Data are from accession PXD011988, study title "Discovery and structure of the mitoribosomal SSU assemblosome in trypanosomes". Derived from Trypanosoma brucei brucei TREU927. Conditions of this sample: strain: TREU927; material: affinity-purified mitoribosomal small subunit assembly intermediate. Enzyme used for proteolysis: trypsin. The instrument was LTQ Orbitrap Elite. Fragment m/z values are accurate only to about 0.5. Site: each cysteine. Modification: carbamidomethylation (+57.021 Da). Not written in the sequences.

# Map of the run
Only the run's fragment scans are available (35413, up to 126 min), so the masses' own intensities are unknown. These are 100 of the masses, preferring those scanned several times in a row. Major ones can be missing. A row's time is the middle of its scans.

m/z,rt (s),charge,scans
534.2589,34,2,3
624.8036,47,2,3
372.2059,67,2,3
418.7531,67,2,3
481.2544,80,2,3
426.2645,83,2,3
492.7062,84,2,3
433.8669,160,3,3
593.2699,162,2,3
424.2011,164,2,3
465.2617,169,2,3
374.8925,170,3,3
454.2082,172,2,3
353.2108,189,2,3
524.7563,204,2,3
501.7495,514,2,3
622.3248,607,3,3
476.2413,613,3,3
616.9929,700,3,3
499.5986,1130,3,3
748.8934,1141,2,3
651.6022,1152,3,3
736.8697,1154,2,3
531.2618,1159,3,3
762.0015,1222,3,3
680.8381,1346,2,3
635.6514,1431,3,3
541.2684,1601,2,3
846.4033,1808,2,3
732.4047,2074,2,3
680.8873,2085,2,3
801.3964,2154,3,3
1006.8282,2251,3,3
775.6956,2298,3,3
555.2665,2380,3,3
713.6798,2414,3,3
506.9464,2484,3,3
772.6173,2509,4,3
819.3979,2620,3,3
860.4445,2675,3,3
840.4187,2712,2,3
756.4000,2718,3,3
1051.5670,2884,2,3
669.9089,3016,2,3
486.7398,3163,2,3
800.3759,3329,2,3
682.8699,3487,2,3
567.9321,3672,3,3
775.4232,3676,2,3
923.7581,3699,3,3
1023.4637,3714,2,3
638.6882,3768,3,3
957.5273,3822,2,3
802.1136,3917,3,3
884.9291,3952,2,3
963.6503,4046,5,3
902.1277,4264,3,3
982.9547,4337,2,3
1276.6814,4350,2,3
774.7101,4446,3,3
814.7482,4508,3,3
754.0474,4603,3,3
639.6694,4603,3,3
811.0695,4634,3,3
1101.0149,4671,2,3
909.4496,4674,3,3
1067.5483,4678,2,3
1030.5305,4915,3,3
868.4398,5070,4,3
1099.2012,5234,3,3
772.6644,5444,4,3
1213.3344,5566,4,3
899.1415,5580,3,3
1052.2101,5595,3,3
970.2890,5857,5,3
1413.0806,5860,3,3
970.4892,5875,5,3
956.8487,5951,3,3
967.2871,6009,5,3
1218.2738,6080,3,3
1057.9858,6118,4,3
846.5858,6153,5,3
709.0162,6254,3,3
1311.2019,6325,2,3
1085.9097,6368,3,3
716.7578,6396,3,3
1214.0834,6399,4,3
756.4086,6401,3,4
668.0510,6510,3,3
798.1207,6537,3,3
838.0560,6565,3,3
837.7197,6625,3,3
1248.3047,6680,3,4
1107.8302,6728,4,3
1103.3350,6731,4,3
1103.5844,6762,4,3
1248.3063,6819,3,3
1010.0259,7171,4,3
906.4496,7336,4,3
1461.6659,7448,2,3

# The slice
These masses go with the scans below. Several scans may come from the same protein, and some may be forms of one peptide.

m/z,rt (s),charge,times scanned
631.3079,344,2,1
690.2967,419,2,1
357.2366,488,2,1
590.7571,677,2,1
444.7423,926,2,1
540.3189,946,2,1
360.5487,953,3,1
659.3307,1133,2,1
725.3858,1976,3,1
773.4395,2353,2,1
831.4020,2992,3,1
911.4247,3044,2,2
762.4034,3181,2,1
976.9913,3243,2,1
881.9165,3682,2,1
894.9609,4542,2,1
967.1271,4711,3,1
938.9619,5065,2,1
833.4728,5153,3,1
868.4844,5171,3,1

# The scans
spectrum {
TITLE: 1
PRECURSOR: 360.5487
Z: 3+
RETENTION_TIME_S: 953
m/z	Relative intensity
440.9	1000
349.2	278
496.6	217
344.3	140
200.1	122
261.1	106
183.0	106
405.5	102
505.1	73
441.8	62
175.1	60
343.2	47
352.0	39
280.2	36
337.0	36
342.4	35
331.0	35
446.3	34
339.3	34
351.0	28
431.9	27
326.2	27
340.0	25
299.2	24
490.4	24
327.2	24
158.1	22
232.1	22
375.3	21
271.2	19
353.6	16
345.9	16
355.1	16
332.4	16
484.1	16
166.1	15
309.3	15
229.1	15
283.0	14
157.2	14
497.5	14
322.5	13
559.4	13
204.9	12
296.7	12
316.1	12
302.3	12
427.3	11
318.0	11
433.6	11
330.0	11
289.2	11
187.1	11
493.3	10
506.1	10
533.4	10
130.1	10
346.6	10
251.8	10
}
Fragment assignments:
y1-NH3 158.1
y1 175.1
b2-NH3 183.0
b2 200.1
b5^2+ 261.1
y5^2+ 280.2
b7-H2O^2+ 344.3
y3 375.3
y7^2+ 405.5
y8^2+ 440.9
y4 446.3
y9^2+ 505.1
Likeliest peptide: AQALHIASLR
Chance of being right: 0.99
Source protein: DRBM domain-containing protein (Tb03.28C22.80, Q57WD9)

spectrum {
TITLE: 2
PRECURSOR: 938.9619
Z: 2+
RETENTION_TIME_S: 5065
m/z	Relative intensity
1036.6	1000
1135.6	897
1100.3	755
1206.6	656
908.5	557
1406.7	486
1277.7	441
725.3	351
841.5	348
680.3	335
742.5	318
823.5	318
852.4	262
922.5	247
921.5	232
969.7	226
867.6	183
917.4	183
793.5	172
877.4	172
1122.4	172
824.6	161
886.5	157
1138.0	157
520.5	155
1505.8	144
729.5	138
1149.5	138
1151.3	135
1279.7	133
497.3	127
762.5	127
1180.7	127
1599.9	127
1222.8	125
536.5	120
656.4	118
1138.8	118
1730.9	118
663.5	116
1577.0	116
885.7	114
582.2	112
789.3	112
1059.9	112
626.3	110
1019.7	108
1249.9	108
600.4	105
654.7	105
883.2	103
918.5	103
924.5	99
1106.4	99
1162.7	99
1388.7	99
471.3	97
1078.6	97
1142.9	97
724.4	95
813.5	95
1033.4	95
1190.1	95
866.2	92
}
Fragment assignments:
b5 471.3
y4 520.5
b6 600.4
y5-NH3 663.5
y5 680.3
b8-H2O 724.4
b8 742.5
y6 793.5
a9 813.5
b9-H2O 823.5
b9-H2O M+1 824.6
b9 841.5
y7 908.5
b10 969.7
y8 1036.6
y9 1135.6
b12-NH3 1180.7
y10 1206.6
y11 1277.7
y12-H2O 1388.7
y12 1406.7
y13 1505.8
y14 1577.0
b15 1599.9
b16 1730.9
Likeliest peptide: VNSAVEAAVQDLCELMK
Chance of being right: 0.99
Source protein: Uncharacterized protein (Tb11.01.7540, Q381J7)

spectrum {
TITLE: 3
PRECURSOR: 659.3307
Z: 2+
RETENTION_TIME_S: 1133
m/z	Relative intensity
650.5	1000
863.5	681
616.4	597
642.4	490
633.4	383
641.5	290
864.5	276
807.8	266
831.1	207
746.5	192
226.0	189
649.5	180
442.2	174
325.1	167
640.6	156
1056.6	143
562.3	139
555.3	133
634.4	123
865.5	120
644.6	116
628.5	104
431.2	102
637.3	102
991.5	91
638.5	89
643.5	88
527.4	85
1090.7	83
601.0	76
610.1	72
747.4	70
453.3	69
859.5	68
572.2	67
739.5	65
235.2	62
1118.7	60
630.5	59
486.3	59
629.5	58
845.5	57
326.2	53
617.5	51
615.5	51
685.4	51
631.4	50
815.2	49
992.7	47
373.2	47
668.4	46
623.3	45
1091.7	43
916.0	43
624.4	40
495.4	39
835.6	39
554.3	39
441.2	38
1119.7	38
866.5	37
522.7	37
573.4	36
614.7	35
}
Fragment assignments:
y3 431.2
b5-H2O 441.2
b5-NH3 442.2
b6-H2O 554.3
b6-NH3 555.3
y4 562.3
b6 572.2
y5-NH3 616.4
y5-NH3 M+1 617.5
y5 633.4
y5 M+1 634.4
precursor-H2O^2+ 650.5
b7-NH3 668.4
b7 685.4
b8-NH3 739.5
y6 746.5
y6 M+1 747.4
y10 1118.7
y10 M+1 1119.7
Likeliest peptide: QASGDIIAMQQR
Chance of being right: 0.99
Source protein: Metaxin glutathione S-transferase domain-containing protein (Tb10.70.7770, Q38CI9)

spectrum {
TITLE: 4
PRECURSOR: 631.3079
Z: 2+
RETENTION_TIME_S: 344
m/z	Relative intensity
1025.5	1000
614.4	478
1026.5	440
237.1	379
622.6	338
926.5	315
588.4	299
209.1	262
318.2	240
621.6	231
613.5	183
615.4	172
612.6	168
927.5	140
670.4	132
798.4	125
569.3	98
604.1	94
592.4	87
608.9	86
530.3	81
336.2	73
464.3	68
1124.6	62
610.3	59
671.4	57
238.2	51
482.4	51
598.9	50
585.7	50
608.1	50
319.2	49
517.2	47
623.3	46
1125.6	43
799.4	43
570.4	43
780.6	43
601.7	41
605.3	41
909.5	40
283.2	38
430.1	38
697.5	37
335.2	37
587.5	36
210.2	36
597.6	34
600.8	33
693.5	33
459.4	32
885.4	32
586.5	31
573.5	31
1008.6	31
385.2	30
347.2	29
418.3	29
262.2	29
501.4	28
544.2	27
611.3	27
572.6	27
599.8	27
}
Fragment assignments:
a2 209.1
b2 237.1
y2-NH3 or b3-H2O 318.2
y2 335.2
b3 336.2
y3 482.4
y4 569.3
y4 M+1 570.4
b5 592.4
precursor-H2O^2+ 622.6
y5 670.4
y5 M+1 671.4
b6 693.5
y6 798.4
y6 M+1 799.4
y7 926.5
y8-NH3 1008.6
y8 1025.5
y8 M+1 1026.5
y9 1124.6
y9 M+1 1125.6
Likeliest peptide: HVVQQTSFCR
Chance of being right: 0.99
Source protein: Metaxin glutathione S-transferase domain-containing protein (Tb10.70.7770, Q38CI9)

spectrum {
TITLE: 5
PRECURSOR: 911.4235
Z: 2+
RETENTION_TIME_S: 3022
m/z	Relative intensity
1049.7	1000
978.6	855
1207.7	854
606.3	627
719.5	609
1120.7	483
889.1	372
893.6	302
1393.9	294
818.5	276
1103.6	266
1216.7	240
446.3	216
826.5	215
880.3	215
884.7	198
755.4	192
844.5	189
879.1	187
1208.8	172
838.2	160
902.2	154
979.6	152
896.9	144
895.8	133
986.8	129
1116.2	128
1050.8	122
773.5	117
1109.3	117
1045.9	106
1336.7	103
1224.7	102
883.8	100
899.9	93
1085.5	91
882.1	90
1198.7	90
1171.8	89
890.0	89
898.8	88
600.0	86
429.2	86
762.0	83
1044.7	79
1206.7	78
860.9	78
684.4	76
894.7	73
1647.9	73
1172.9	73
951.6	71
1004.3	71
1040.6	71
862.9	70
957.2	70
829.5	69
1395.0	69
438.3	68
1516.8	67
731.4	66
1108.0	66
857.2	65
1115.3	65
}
Fragment assignments:
b4 429.2
y4 446.3
y5 606.3
b7-H2O 684.4
y6 719.5
b8-H2O 755.4
y14^2+ 762.0
b8 773.5
y7 818.5
b9-H2O or y15^2+ 826.5
b9 844.5
y8 978.6
y8 M+1 979.6
y9 1049.7
y9 M+1 1050.8
b11-H2O 1085.5
b11 1103.6
y10 1120.7
b12-H2O 1198.7
y11 1207.7
y11 M+1 1208.8
b12 1216.7
y12 1336.7
y13 1393.9
y13 M+1 1395.0
b15-H2O 1516.8
b16 1647.9
Likeliest peptide: IGEEGESAACVLCSALR
Chance of being right: 0.99
Source protein: DRBM domain-containing protein (Tb03.28C22.80, Q57WD9)

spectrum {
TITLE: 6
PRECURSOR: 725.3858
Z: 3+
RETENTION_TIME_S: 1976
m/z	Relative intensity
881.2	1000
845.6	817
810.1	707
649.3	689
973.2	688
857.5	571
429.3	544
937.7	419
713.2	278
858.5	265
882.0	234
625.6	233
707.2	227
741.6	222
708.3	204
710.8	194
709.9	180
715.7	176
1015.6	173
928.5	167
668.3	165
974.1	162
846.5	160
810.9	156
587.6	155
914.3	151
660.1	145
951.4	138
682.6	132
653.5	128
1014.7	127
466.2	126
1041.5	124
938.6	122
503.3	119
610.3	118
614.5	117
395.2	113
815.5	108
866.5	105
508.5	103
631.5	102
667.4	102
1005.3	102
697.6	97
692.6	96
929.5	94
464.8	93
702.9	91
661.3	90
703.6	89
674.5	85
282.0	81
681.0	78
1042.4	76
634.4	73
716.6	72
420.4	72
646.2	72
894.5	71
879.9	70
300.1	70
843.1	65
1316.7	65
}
Fragment assignments:
b3 300.1
b4-H2O 395.2
y7^2+ 429.3
y8^2+ 464.8
b5-H2O 466.2
y4 503.3
y9^2+ 508.5
y17^3+ 625.6
y5 or y11^2+ 631.5
y18^3+ 649.3
y12^2+ 660.1
b14^2+ 707.2
y13^2+ 741.6
y14^2+ 810.1
y15^2+ 845.6
y7 857.5
y7 M+1 858.5
y16^2+ 881.2
b9-H2O 894.5
y8 928.5
y8 M+1 929.5
y17^2+ 937.7
y18^2+ 973.2
y9 1015.6
b10-H2O 1041.5
b10-H2O M+1 1042.4
b13 1316.7
Likeliest peptide: EVALAAHYGFVSAPEQSLRK with an M+1 precursor
Chance of being right: 0.99
Source protein: Uncharacterized protein (Tb11.01.7540, Q381J7)

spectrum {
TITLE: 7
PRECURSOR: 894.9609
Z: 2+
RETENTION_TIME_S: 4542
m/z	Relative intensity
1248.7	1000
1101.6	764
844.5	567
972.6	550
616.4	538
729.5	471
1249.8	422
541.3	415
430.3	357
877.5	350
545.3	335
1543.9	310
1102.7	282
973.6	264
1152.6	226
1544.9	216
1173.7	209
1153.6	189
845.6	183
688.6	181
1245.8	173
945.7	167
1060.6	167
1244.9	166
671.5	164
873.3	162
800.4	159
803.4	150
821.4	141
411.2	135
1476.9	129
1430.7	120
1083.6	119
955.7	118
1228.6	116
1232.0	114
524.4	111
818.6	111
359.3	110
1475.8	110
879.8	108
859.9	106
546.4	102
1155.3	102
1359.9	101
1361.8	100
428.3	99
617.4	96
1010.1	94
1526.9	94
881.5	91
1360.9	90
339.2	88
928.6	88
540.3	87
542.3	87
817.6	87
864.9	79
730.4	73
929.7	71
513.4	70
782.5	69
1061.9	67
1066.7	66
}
Fragment assignments:
y3 359.3
b4-NH3 411.2
b4 428.3
y4 430.3
a5 513.4
b5-NH3 524.4
b5 541.3
b5 M+1 542.3
y5 545.3
y5 M+1 546.4
y6 616.4
y6 M+1 617.4
b6-NH3 671.5
b6 688.6
y7 729.5
y7 M+1 730.4
b7-NH3 800.4
b7 817.6
y8 844.5
y8 M+1 845.6
b8-NH3 928.6
b8 945.7
y9 972.6
y9 M+1 973.6
b9 1060.6
y10-H2O 1083.6
y10 1101.6
y10 M+1 1102.7
b10 1173.7
y11 1248.7
y11 M+1 1249.8
b12 1359.9
b12 M+1 1360.9
y12 1361.8
b13 1430.7
y13 1475.8
b14-NH3 1526.9
b14 1543.9
b14 M+1 1544.9
Likeliest peptide: ALENLFEQDLADAIAR
Chance of being right: 0.99
Source protein: DRBM domain-containing protein (Tb03.28C22.80, Q57WD9)

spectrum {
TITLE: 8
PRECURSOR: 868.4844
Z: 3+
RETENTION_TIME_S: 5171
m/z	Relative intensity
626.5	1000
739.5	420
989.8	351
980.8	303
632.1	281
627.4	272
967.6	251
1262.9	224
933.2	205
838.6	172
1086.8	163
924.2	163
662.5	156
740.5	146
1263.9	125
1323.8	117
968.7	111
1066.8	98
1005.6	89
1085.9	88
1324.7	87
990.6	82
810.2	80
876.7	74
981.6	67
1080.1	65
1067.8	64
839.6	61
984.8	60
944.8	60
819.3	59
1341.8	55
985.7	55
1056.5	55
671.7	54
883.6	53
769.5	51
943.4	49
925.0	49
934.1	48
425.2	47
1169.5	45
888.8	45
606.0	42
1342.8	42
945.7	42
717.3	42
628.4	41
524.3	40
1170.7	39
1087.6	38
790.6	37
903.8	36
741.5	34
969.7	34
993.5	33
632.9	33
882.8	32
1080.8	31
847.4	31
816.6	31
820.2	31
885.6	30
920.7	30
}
Fragment assignments:
y6 626.5
y6 M+1 627.4
y12^2+ 632.1
b12-H2O^2+ 662.5
y7 739.5
y7 M+1 740.5
b14^2+ 769.5
y8 838.6
y8 M+1 839.6
b16^2+ 883.6
b17-H2O^2+ 924.2
b17^2+ 933.2
b8 943.4
y9 967.6
y9 M+1 968.7
b18-H2O^2+ 980.8
b18^2+ 989.8
b9 1056.5
y10 1066.8
y10 M+1 1067.8
b10 1169.5
b10 M+1 1170.7
y12 1262.9
y12 M+1 1263.9
b12-H2O 1323.8
b12-H2O M+1 1324.7
b12 1341.8
b12 M+1 1342.8
Likeliest peptide: EIHSFAEEILTAPVVEVLPAAVLR
Chance of being right: 0.90
Source protein: DRBM domain-containing protein (Tb03.28C22.80, Q57WD9)

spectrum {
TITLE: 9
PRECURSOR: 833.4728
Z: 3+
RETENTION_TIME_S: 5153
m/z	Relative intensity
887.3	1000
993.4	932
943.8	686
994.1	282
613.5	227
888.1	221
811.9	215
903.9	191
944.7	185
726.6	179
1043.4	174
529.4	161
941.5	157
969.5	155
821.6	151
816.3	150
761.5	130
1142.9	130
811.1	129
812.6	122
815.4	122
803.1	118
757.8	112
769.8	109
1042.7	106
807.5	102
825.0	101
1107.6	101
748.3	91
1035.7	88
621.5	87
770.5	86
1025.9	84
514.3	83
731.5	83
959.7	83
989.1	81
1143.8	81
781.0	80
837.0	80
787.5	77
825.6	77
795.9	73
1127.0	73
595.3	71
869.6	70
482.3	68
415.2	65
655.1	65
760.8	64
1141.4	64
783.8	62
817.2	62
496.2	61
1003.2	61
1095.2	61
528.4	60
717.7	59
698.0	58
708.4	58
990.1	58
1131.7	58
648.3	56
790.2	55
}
Fragment assignments:
b4 415.2
b5 514.3
y5 529.4
b6-H2O 595.3
b6 613.5
b7 726.6
y7 731.5
b15^2+ 816.3
b8-H2O or y15-H2O^2+ 821.6
y16^2+ 887.3
y17^2+ 943.8
y9 969.5
y18^2+ 993.4
y19^2+ 1042.7
y20^2+ 1107.6
y21^2+ 1142.9
Likeliest peptide: LTAEVVLIPAFVYITHSDAGILR
Chance of being right: 0.90
Source protein: Metaxin glutathione S-transferase domain-containing protein (Tb10.70.7770, Q38CI9)

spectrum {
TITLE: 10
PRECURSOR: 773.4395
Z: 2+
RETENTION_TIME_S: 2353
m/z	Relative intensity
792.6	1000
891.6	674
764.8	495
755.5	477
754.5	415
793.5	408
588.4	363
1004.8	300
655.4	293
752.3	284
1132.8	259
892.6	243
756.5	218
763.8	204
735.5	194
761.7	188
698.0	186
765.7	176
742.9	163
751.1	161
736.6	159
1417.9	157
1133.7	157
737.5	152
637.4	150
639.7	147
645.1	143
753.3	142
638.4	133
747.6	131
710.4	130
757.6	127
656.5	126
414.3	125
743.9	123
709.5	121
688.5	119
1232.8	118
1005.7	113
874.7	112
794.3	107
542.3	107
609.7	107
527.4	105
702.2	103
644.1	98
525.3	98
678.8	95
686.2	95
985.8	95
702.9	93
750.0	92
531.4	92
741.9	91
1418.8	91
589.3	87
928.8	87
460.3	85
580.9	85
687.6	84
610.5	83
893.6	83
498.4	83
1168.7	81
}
Fragment assignments:
b4 414.3
y4 460.3
b5-NH3 525.3
y5 531.4
b5 542.3
y6 588.4
y6 M+1 589.3
b6 655.4
b6 M+1 656.5
y14^2+ 709.5
y7 735.5
b7 754.5
precursor-H2O^2+ 764.8
y8 792.6
y8 M+1 793.5
y9 891.6
y9 M+1 892.6
y10 1004.8
y10 M+1 1005.7
y11 1132.8
y11 M+1 1133.7
y14 1417.9
y14 M+1 1418.8
Likeliest peptide: KGEVQLVGFGAALTR
Chance of being right: 0.99
Source protein: DRBM domain-containing protein (Tb03.28C22.80, Q57WD9)

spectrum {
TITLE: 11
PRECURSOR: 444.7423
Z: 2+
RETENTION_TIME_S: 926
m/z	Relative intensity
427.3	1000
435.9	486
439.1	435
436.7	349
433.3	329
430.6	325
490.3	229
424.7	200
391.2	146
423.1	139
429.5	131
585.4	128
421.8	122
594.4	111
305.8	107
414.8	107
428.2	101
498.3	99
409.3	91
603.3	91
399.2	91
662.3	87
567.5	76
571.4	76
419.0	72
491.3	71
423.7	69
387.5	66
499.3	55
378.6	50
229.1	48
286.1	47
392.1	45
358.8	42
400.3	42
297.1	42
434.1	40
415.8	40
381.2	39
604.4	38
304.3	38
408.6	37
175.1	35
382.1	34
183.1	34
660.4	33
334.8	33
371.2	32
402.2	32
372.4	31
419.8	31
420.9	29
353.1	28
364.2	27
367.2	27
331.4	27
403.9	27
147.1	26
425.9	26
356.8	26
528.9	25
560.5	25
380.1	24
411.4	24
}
Fragment assignments:
y1 175.1
y2 304.3
b4-H2O 381.2
y3 391.2
y3 M+1 392.1
b4 399.2
precursor-H2O^2+ 435.9
y4 490.3
y4 M+1 491.3
b5 498.3
b6 585.4
y5 603.3
y5 M+1 604.4
Likeliest peptide: GDLLVSER
Chance of being right: 0.98
Source protein: DRBM domain-containing protein (Tb03.28C22.80, Q57WD9)

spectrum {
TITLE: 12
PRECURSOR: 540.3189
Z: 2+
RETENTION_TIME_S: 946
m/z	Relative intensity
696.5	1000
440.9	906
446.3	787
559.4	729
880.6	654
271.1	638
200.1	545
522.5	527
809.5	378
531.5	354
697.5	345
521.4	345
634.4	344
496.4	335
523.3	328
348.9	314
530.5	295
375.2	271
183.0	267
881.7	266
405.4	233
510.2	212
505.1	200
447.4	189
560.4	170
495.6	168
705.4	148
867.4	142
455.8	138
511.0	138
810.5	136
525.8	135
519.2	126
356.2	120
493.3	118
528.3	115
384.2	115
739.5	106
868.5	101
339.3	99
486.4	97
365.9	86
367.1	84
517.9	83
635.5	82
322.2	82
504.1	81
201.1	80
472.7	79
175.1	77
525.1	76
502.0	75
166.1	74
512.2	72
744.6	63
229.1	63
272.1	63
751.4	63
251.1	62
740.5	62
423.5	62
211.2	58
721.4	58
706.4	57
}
The same neutral mass as scan 1, at another charge and at about the same time. Recurring here: scan 1's b2, y1, y3, y4, y7^2+, y8^2+ and y9^2+.
Fragment assignments:
y1 175.1
b2-NH3 183.0
b2 200.1
b3 271.1
y6^2+ 348.9
a4 356.2
y3 375.2
b4 384.2
y7^2+ 405.4
y8^2+ 440.9
y4 446.3
y4 M+1 447.4
a5 493.3
y9^2+ 505.1
b5 521.4
precursor-H2O^2+ 531.5
y5 559.4
y5 M+1 560.4
b6 634.4
b6 M+1 635.5
y6 696.5
y6 M+1 697.5
b7 705.4
b7 M+1 706.4
y7 809.5
y7 M+1 810.5
y8 880.6
y8 M+1 881.7
Likeliest peptide: AQALHIASLR
Chance of being right: 0.99
Source protein: DRBM domain-containing protein (Tb03.28C22.80, Q57WD9)

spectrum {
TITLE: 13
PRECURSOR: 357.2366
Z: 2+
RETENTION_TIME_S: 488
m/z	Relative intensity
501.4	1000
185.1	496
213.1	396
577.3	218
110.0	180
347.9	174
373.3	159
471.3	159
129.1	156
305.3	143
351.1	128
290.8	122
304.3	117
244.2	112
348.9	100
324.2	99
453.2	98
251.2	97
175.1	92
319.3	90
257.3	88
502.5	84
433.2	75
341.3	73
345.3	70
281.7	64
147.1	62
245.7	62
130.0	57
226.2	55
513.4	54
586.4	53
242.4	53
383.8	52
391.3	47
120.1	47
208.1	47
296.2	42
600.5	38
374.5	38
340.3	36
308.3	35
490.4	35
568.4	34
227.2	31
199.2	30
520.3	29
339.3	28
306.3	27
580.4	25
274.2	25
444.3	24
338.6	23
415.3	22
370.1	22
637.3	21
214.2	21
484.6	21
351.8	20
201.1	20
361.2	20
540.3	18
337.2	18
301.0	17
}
Fragment assignments:
y1 175.1
a2 185.1
b2 213.1
y5^2+ 251.2
y3 345.3
y4 444.3
y5 501.4
y5 M+1 502.5
Likeliest peptide: VLGVVAR
Chance of being right: 0.60
Source protein: Uncharacterized protein (Tb11.01.7540, Q381J7), if the peptide is right

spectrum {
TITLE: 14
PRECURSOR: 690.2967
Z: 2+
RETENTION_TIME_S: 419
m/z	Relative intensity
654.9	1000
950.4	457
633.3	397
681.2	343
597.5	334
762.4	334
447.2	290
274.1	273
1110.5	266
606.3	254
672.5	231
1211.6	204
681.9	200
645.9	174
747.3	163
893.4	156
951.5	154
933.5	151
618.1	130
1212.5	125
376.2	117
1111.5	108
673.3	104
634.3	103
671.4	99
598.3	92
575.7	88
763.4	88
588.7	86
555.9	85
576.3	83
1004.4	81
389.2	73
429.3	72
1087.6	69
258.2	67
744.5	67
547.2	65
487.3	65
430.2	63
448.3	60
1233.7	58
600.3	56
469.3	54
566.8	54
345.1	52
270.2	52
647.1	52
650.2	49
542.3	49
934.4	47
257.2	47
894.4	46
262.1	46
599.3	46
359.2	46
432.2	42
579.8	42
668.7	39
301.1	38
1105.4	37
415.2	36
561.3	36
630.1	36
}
Fragment assignments:
y2-H2O 257.2
y2-NH3 258.2
b3 270.2
y3-NH3 359.2
y3 376.2
y4-H2O 429.3
y4 447.2
y4 M+1 448.3
b5-H2O 469.3
b5 487.3
y10^2+ 555.9
y5 576.3
y11-H2O^2+ 597.5
b6-H2O 600.3
y11^2+ 606.3
b6 618.1
y6 633.3
y6 M+1 634.3
y12-H2O^2+ 645.9
y12^2+ 654.9
precursor-H2O^2+ 681.2
y7-H2O 744.5
b7 747.3
y7 762.4
y7 M+1 763.4
y8 893.4
y8 M+1 894.4
b9 or y9-NH3 933.5
y9 950.4
y9 M+1 951.5
b10 1004.4
b11 1105.4
y10 1110.5
y10 M+1 1111.5
y11 1211.6
y11 M+1 1212.5
Likeliest peptide: APTCGMEGEATQK
Chance of being right: 0.99
Source protein: Metaxin glutathione S-transferase domain-containing protein (Tb10.70.7770, Q38CI9)

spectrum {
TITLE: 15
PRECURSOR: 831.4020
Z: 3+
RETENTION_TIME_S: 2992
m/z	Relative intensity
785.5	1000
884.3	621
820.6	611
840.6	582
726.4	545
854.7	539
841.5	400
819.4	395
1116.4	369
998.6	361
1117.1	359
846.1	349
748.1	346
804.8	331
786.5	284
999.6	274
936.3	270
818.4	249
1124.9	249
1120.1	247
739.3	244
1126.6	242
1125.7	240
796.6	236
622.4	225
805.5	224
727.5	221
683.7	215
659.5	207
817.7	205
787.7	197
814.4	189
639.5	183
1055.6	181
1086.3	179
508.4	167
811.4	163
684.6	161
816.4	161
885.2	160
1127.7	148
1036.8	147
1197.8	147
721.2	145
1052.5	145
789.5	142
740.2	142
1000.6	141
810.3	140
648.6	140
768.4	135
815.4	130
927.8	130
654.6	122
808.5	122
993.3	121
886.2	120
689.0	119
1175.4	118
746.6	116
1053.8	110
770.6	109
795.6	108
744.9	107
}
Fragment assignments:
y4 508.4
y5 622.4
b12-H2O^2+ 639.5
b7 726.4
b7 M+1 727.5
b14^2+ 748.1
y6-NH3 768.4
y6 785.5
y6 M+1 786.5
b15^2+ 804.8
b8 840.6
b8 M+1 841.5
b16^2+ 854.7
y15^2+ 884.3
y8 998.6
y8 M+1 999.6
b19^2+ 1036.8
b10 1052.5
b20^2+ 1086.3
y9 1126.6
y9 M+1 1127.7
Likeliest peptide: LNRGDAVNPDQDAQNVYNSVFR
Chance of being right: 0.99
Source protein: DRBM domain-containing protein (Tb03.28C22.80, Q57WD9)

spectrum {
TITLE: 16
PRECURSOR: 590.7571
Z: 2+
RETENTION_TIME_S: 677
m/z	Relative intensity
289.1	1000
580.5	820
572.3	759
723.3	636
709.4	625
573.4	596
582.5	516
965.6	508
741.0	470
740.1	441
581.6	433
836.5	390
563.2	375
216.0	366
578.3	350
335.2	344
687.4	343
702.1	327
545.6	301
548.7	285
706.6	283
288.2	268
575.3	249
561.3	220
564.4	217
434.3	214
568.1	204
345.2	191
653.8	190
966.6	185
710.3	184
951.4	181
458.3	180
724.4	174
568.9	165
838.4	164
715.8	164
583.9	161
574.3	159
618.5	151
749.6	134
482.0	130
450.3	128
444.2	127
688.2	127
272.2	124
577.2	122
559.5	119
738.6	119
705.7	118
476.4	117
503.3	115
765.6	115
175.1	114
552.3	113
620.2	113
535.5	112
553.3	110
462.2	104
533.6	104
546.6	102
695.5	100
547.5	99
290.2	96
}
Fragment assignments:
y1 175.1
b2 216.0
y2 335.2
b3 345.2
y3 434.3
b4 458.3
y4 563.2
b5 618.5
y5 723.3
y5 M+1 724.4
y6 836.5
y7 965.6
y7 M+1 966.6
Likeliest peptide: SQELCEVCR
Chance of being right: 0.99
Source protein: Uncharacterized protein (Tb11.01.7540, Q381J7)

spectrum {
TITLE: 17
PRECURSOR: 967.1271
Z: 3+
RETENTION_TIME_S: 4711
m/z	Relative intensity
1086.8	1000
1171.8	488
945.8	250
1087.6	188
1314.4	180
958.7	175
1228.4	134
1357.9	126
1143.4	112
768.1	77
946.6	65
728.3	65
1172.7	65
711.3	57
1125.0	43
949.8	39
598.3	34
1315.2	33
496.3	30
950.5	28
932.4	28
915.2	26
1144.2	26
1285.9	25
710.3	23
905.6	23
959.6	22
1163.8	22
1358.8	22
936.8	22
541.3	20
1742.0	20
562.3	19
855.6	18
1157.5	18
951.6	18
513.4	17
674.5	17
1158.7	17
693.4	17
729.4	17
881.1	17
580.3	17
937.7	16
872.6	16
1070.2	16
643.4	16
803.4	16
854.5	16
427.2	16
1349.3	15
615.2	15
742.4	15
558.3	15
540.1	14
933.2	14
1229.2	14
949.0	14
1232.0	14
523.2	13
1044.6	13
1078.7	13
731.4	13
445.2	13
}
Fragment assignments:
b6-NH3 541.3
b7-NH3 598.3
b8-H2O 710.3
b8 728.3
b8 M+1 729.4
y24^3+ 905.6
b18^2+ 949.8
y18^2+ 1086.8
y19^2+ 1143.4
y20^2+ 1171.8
y21^2+ 1228.4
y22^2+ 1285.9
y23^2+ 1314.4
y24^2+ 1357.9
Likeliest peptide: NASGDLGLPQWVAEMEAQVEGEEQRR
Chance of being right: 0.90
Source protein: DRBM domain-containing protein (Tb03.28C22.80, Q57WD9)

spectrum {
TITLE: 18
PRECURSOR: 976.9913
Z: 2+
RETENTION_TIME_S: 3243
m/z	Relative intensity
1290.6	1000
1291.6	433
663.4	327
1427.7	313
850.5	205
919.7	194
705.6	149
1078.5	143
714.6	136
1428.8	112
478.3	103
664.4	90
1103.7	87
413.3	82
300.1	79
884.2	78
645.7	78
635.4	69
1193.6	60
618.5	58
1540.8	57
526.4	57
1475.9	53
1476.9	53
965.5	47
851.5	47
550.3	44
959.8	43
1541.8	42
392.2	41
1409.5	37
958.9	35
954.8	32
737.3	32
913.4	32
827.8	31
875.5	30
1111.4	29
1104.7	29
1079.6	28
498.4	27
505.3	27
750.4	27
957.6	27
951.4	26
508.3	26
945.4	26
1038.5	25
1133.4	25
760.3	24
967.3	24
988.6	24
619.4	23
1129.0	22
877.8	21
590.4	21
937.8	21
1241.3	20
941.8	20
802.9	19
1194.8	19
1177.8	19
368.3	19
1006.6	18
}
Fragment assignments:
b3 300.1
b4 413.3
y4 478.3
a5 498.4
b5-H2O 508.3
b5 526.4
a6 635.4
b6 663.4
b6 M+1 664.4
y13-H2O^2+ 705.6
y13^2+ 714.6
y7 737.3
b7 760.3
y8 850.5
y8 M+1 851.5
b8 875.5
y16^2+ 884.2
y17^2+ 919.7
y9 965.5
b9 988.6
y10 1078.5
y10 M+1 1079.6
b10 1103.7
b10 M+1 1104.7
y11 1193.6
y11 M+1 1194.8
y12 1290.6
y12 M+1 1291.6
y13 1427.7
y13 M+1 1428.8
b14 1475.9
b14 M+1 1476.9
y14 1540.8
y14 M+1 1541.8
Likeliest peptide: DALLLHPDIDLSGDTMAR
Chance of being right: 0.99
Source protein: DRBM domain-containing protein (Tb03.28C22.80, Q57WD9)

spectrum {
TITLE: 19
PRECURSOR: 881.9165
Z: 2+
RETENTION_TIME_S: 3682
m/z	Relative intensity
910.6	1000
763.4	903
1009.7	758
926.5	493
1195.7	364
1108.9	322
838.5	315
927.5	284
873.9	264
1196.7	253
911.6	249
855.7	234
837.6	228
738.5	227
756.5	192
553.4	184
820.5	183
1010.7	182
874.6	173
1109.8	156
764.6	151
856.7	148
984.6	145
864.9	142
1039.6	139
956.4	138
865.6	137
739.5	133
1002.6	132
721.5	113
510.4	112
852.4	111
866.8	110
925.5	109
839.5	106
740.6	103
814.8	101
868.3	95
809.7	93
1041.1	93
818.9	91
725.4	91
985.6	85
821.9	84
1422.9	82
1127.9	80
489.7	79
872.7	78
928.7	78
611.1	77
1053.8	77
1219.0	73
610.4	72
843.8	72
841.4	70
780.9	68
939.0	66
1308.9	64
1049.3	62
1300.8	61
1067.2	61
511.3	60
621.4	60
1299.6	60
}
Fragment assignments: no assignments
Likeliest peptide: not identified

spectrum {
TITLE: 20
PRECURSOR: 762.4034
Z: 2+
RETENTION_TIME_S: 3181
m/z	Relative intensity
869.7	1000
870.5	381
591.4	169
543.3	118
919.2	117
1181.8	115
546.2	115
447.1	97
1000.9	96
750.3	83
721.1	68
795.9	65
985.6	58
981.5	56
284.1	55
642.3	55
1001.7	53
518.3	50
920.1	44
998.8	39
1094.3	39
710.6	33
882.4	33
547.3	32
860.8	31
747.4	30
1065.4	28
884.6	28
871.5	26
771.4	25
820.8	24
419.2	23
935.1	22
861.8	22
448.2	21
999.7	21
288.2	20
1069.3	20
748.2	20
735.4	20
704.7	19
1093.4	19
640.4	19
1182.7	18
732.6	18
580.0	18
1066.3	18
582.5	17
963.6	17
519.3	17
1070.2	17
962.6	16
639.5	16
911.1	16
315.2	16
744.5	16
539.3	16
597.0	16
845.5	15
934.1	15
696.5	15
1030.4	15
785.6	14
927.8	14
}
Fragment assignments:
y5 543.3
y11^2+ 591.4
y6 642.3
y7 771.4
b9 882.4
b10 981.5
y9 985.6
y11 1181.8
y11 M+1 1182.7
Likeliest peptide: DGGLPVTLEVPVDGR
Chance of being right: 0.99
Source protein: Metaxin glutathione S-transferase domain-containing protein (Tb10.70.7770, Q38CI9)

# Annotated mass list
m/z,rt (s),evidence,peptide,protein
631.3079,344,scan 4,HVVQQTSFCR,Metaxin glutathione S-transferase domain-containing protein (Q38CI9)
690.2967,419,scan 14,APTCGMEGEATQK,Metaxin glutathione S-transferase domain-containing protein (Q38CI9)
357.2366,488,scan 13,VLGVVAR (uncertain),"Uncharacterized protein (Q381J7), if the peptide is right"
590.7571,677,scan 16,SQELCEVCR,Uncharacterized protein (Q381J7)
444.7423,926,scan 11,GDLLVSER,Tb03.28C22.80
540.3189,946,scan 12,AQALHIASLR,Tb03.28C22.80
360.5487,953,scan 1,AQALHIASLR,Tb03.28C22.80
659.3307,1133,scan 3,QASGDIIAMQQR,Metaxin glutathione S-transferase domain-containing protein (Q38CI9)
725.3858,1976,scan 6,EVALAAHYGFVSAPEQSLRK with an M+1 precursor,Uncharacterized protein (Q381J7)
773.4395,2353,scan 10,KGEVQLVGFGAALTR,Tb03.28C22.80
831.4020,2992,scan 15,LNRGDAVNPDQDAQNVYNSVFR,Tb03.28C22.80
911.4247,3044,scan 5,IGEEGESAACVLCSALR,Tb03.28C22.80
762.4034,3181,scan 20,DGGLPVTLEVPVDGR,Metaxin glutathione S-transferase domain-containing protein (Q38CI9)
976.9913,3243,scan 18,DALLLHPDIDLSGDTMAR,Tb03.28C22.80
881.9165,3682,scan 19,unlabelled,-
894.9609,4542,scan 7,ALENLFEQDLADAIAR,Tb03.28C22.80
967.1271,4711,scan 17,NASGDLGLPQWVAEMEAQVEGEEQRR,Tb03.28C22.80
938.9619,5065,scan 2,VNSAVEAAVQDLCELMK,Uncharacterized protein (Q381J7)
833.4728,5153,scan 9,LTAEVVLIPAFVYITHSDAGILR,Metaxin glutathione S-transferase domain-containing protein (Q38CI9)
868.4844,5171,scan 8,EIHSFAEEILTAPVVEVLPAAVLR,Tb03.28C22.80

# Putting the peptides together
- Scans 1, 5, 7, 8, 10, 11, 12, 15, 17 and 18: 9 peptides of DRBM domain-containing protein (Tb03.28C22.80, Q57WD9). These scans cover residues 722-739, 781-806, 843-864, 930-954, 1082-1105 and 1167-1207 of its 1218 residues.
- Scans 2, 6 and 16: 3 peptides of Uncharacterized protein (Tb11.01.7540, Q381J7). These scans cover residues 271-279, 983-999 and 1015-1034 of its 1036 residues. Scan 13 may belong here too.
- Scans 3, 4, 9, 14 and 20: 5 peptides of Metaxin glutathione S-transferase domain-containing protein (Tb10.70.7770, Q38CI9). These scans cover residues 51-65, 107-129, 154-163, 226-237 and 268-280 of its 334 residues.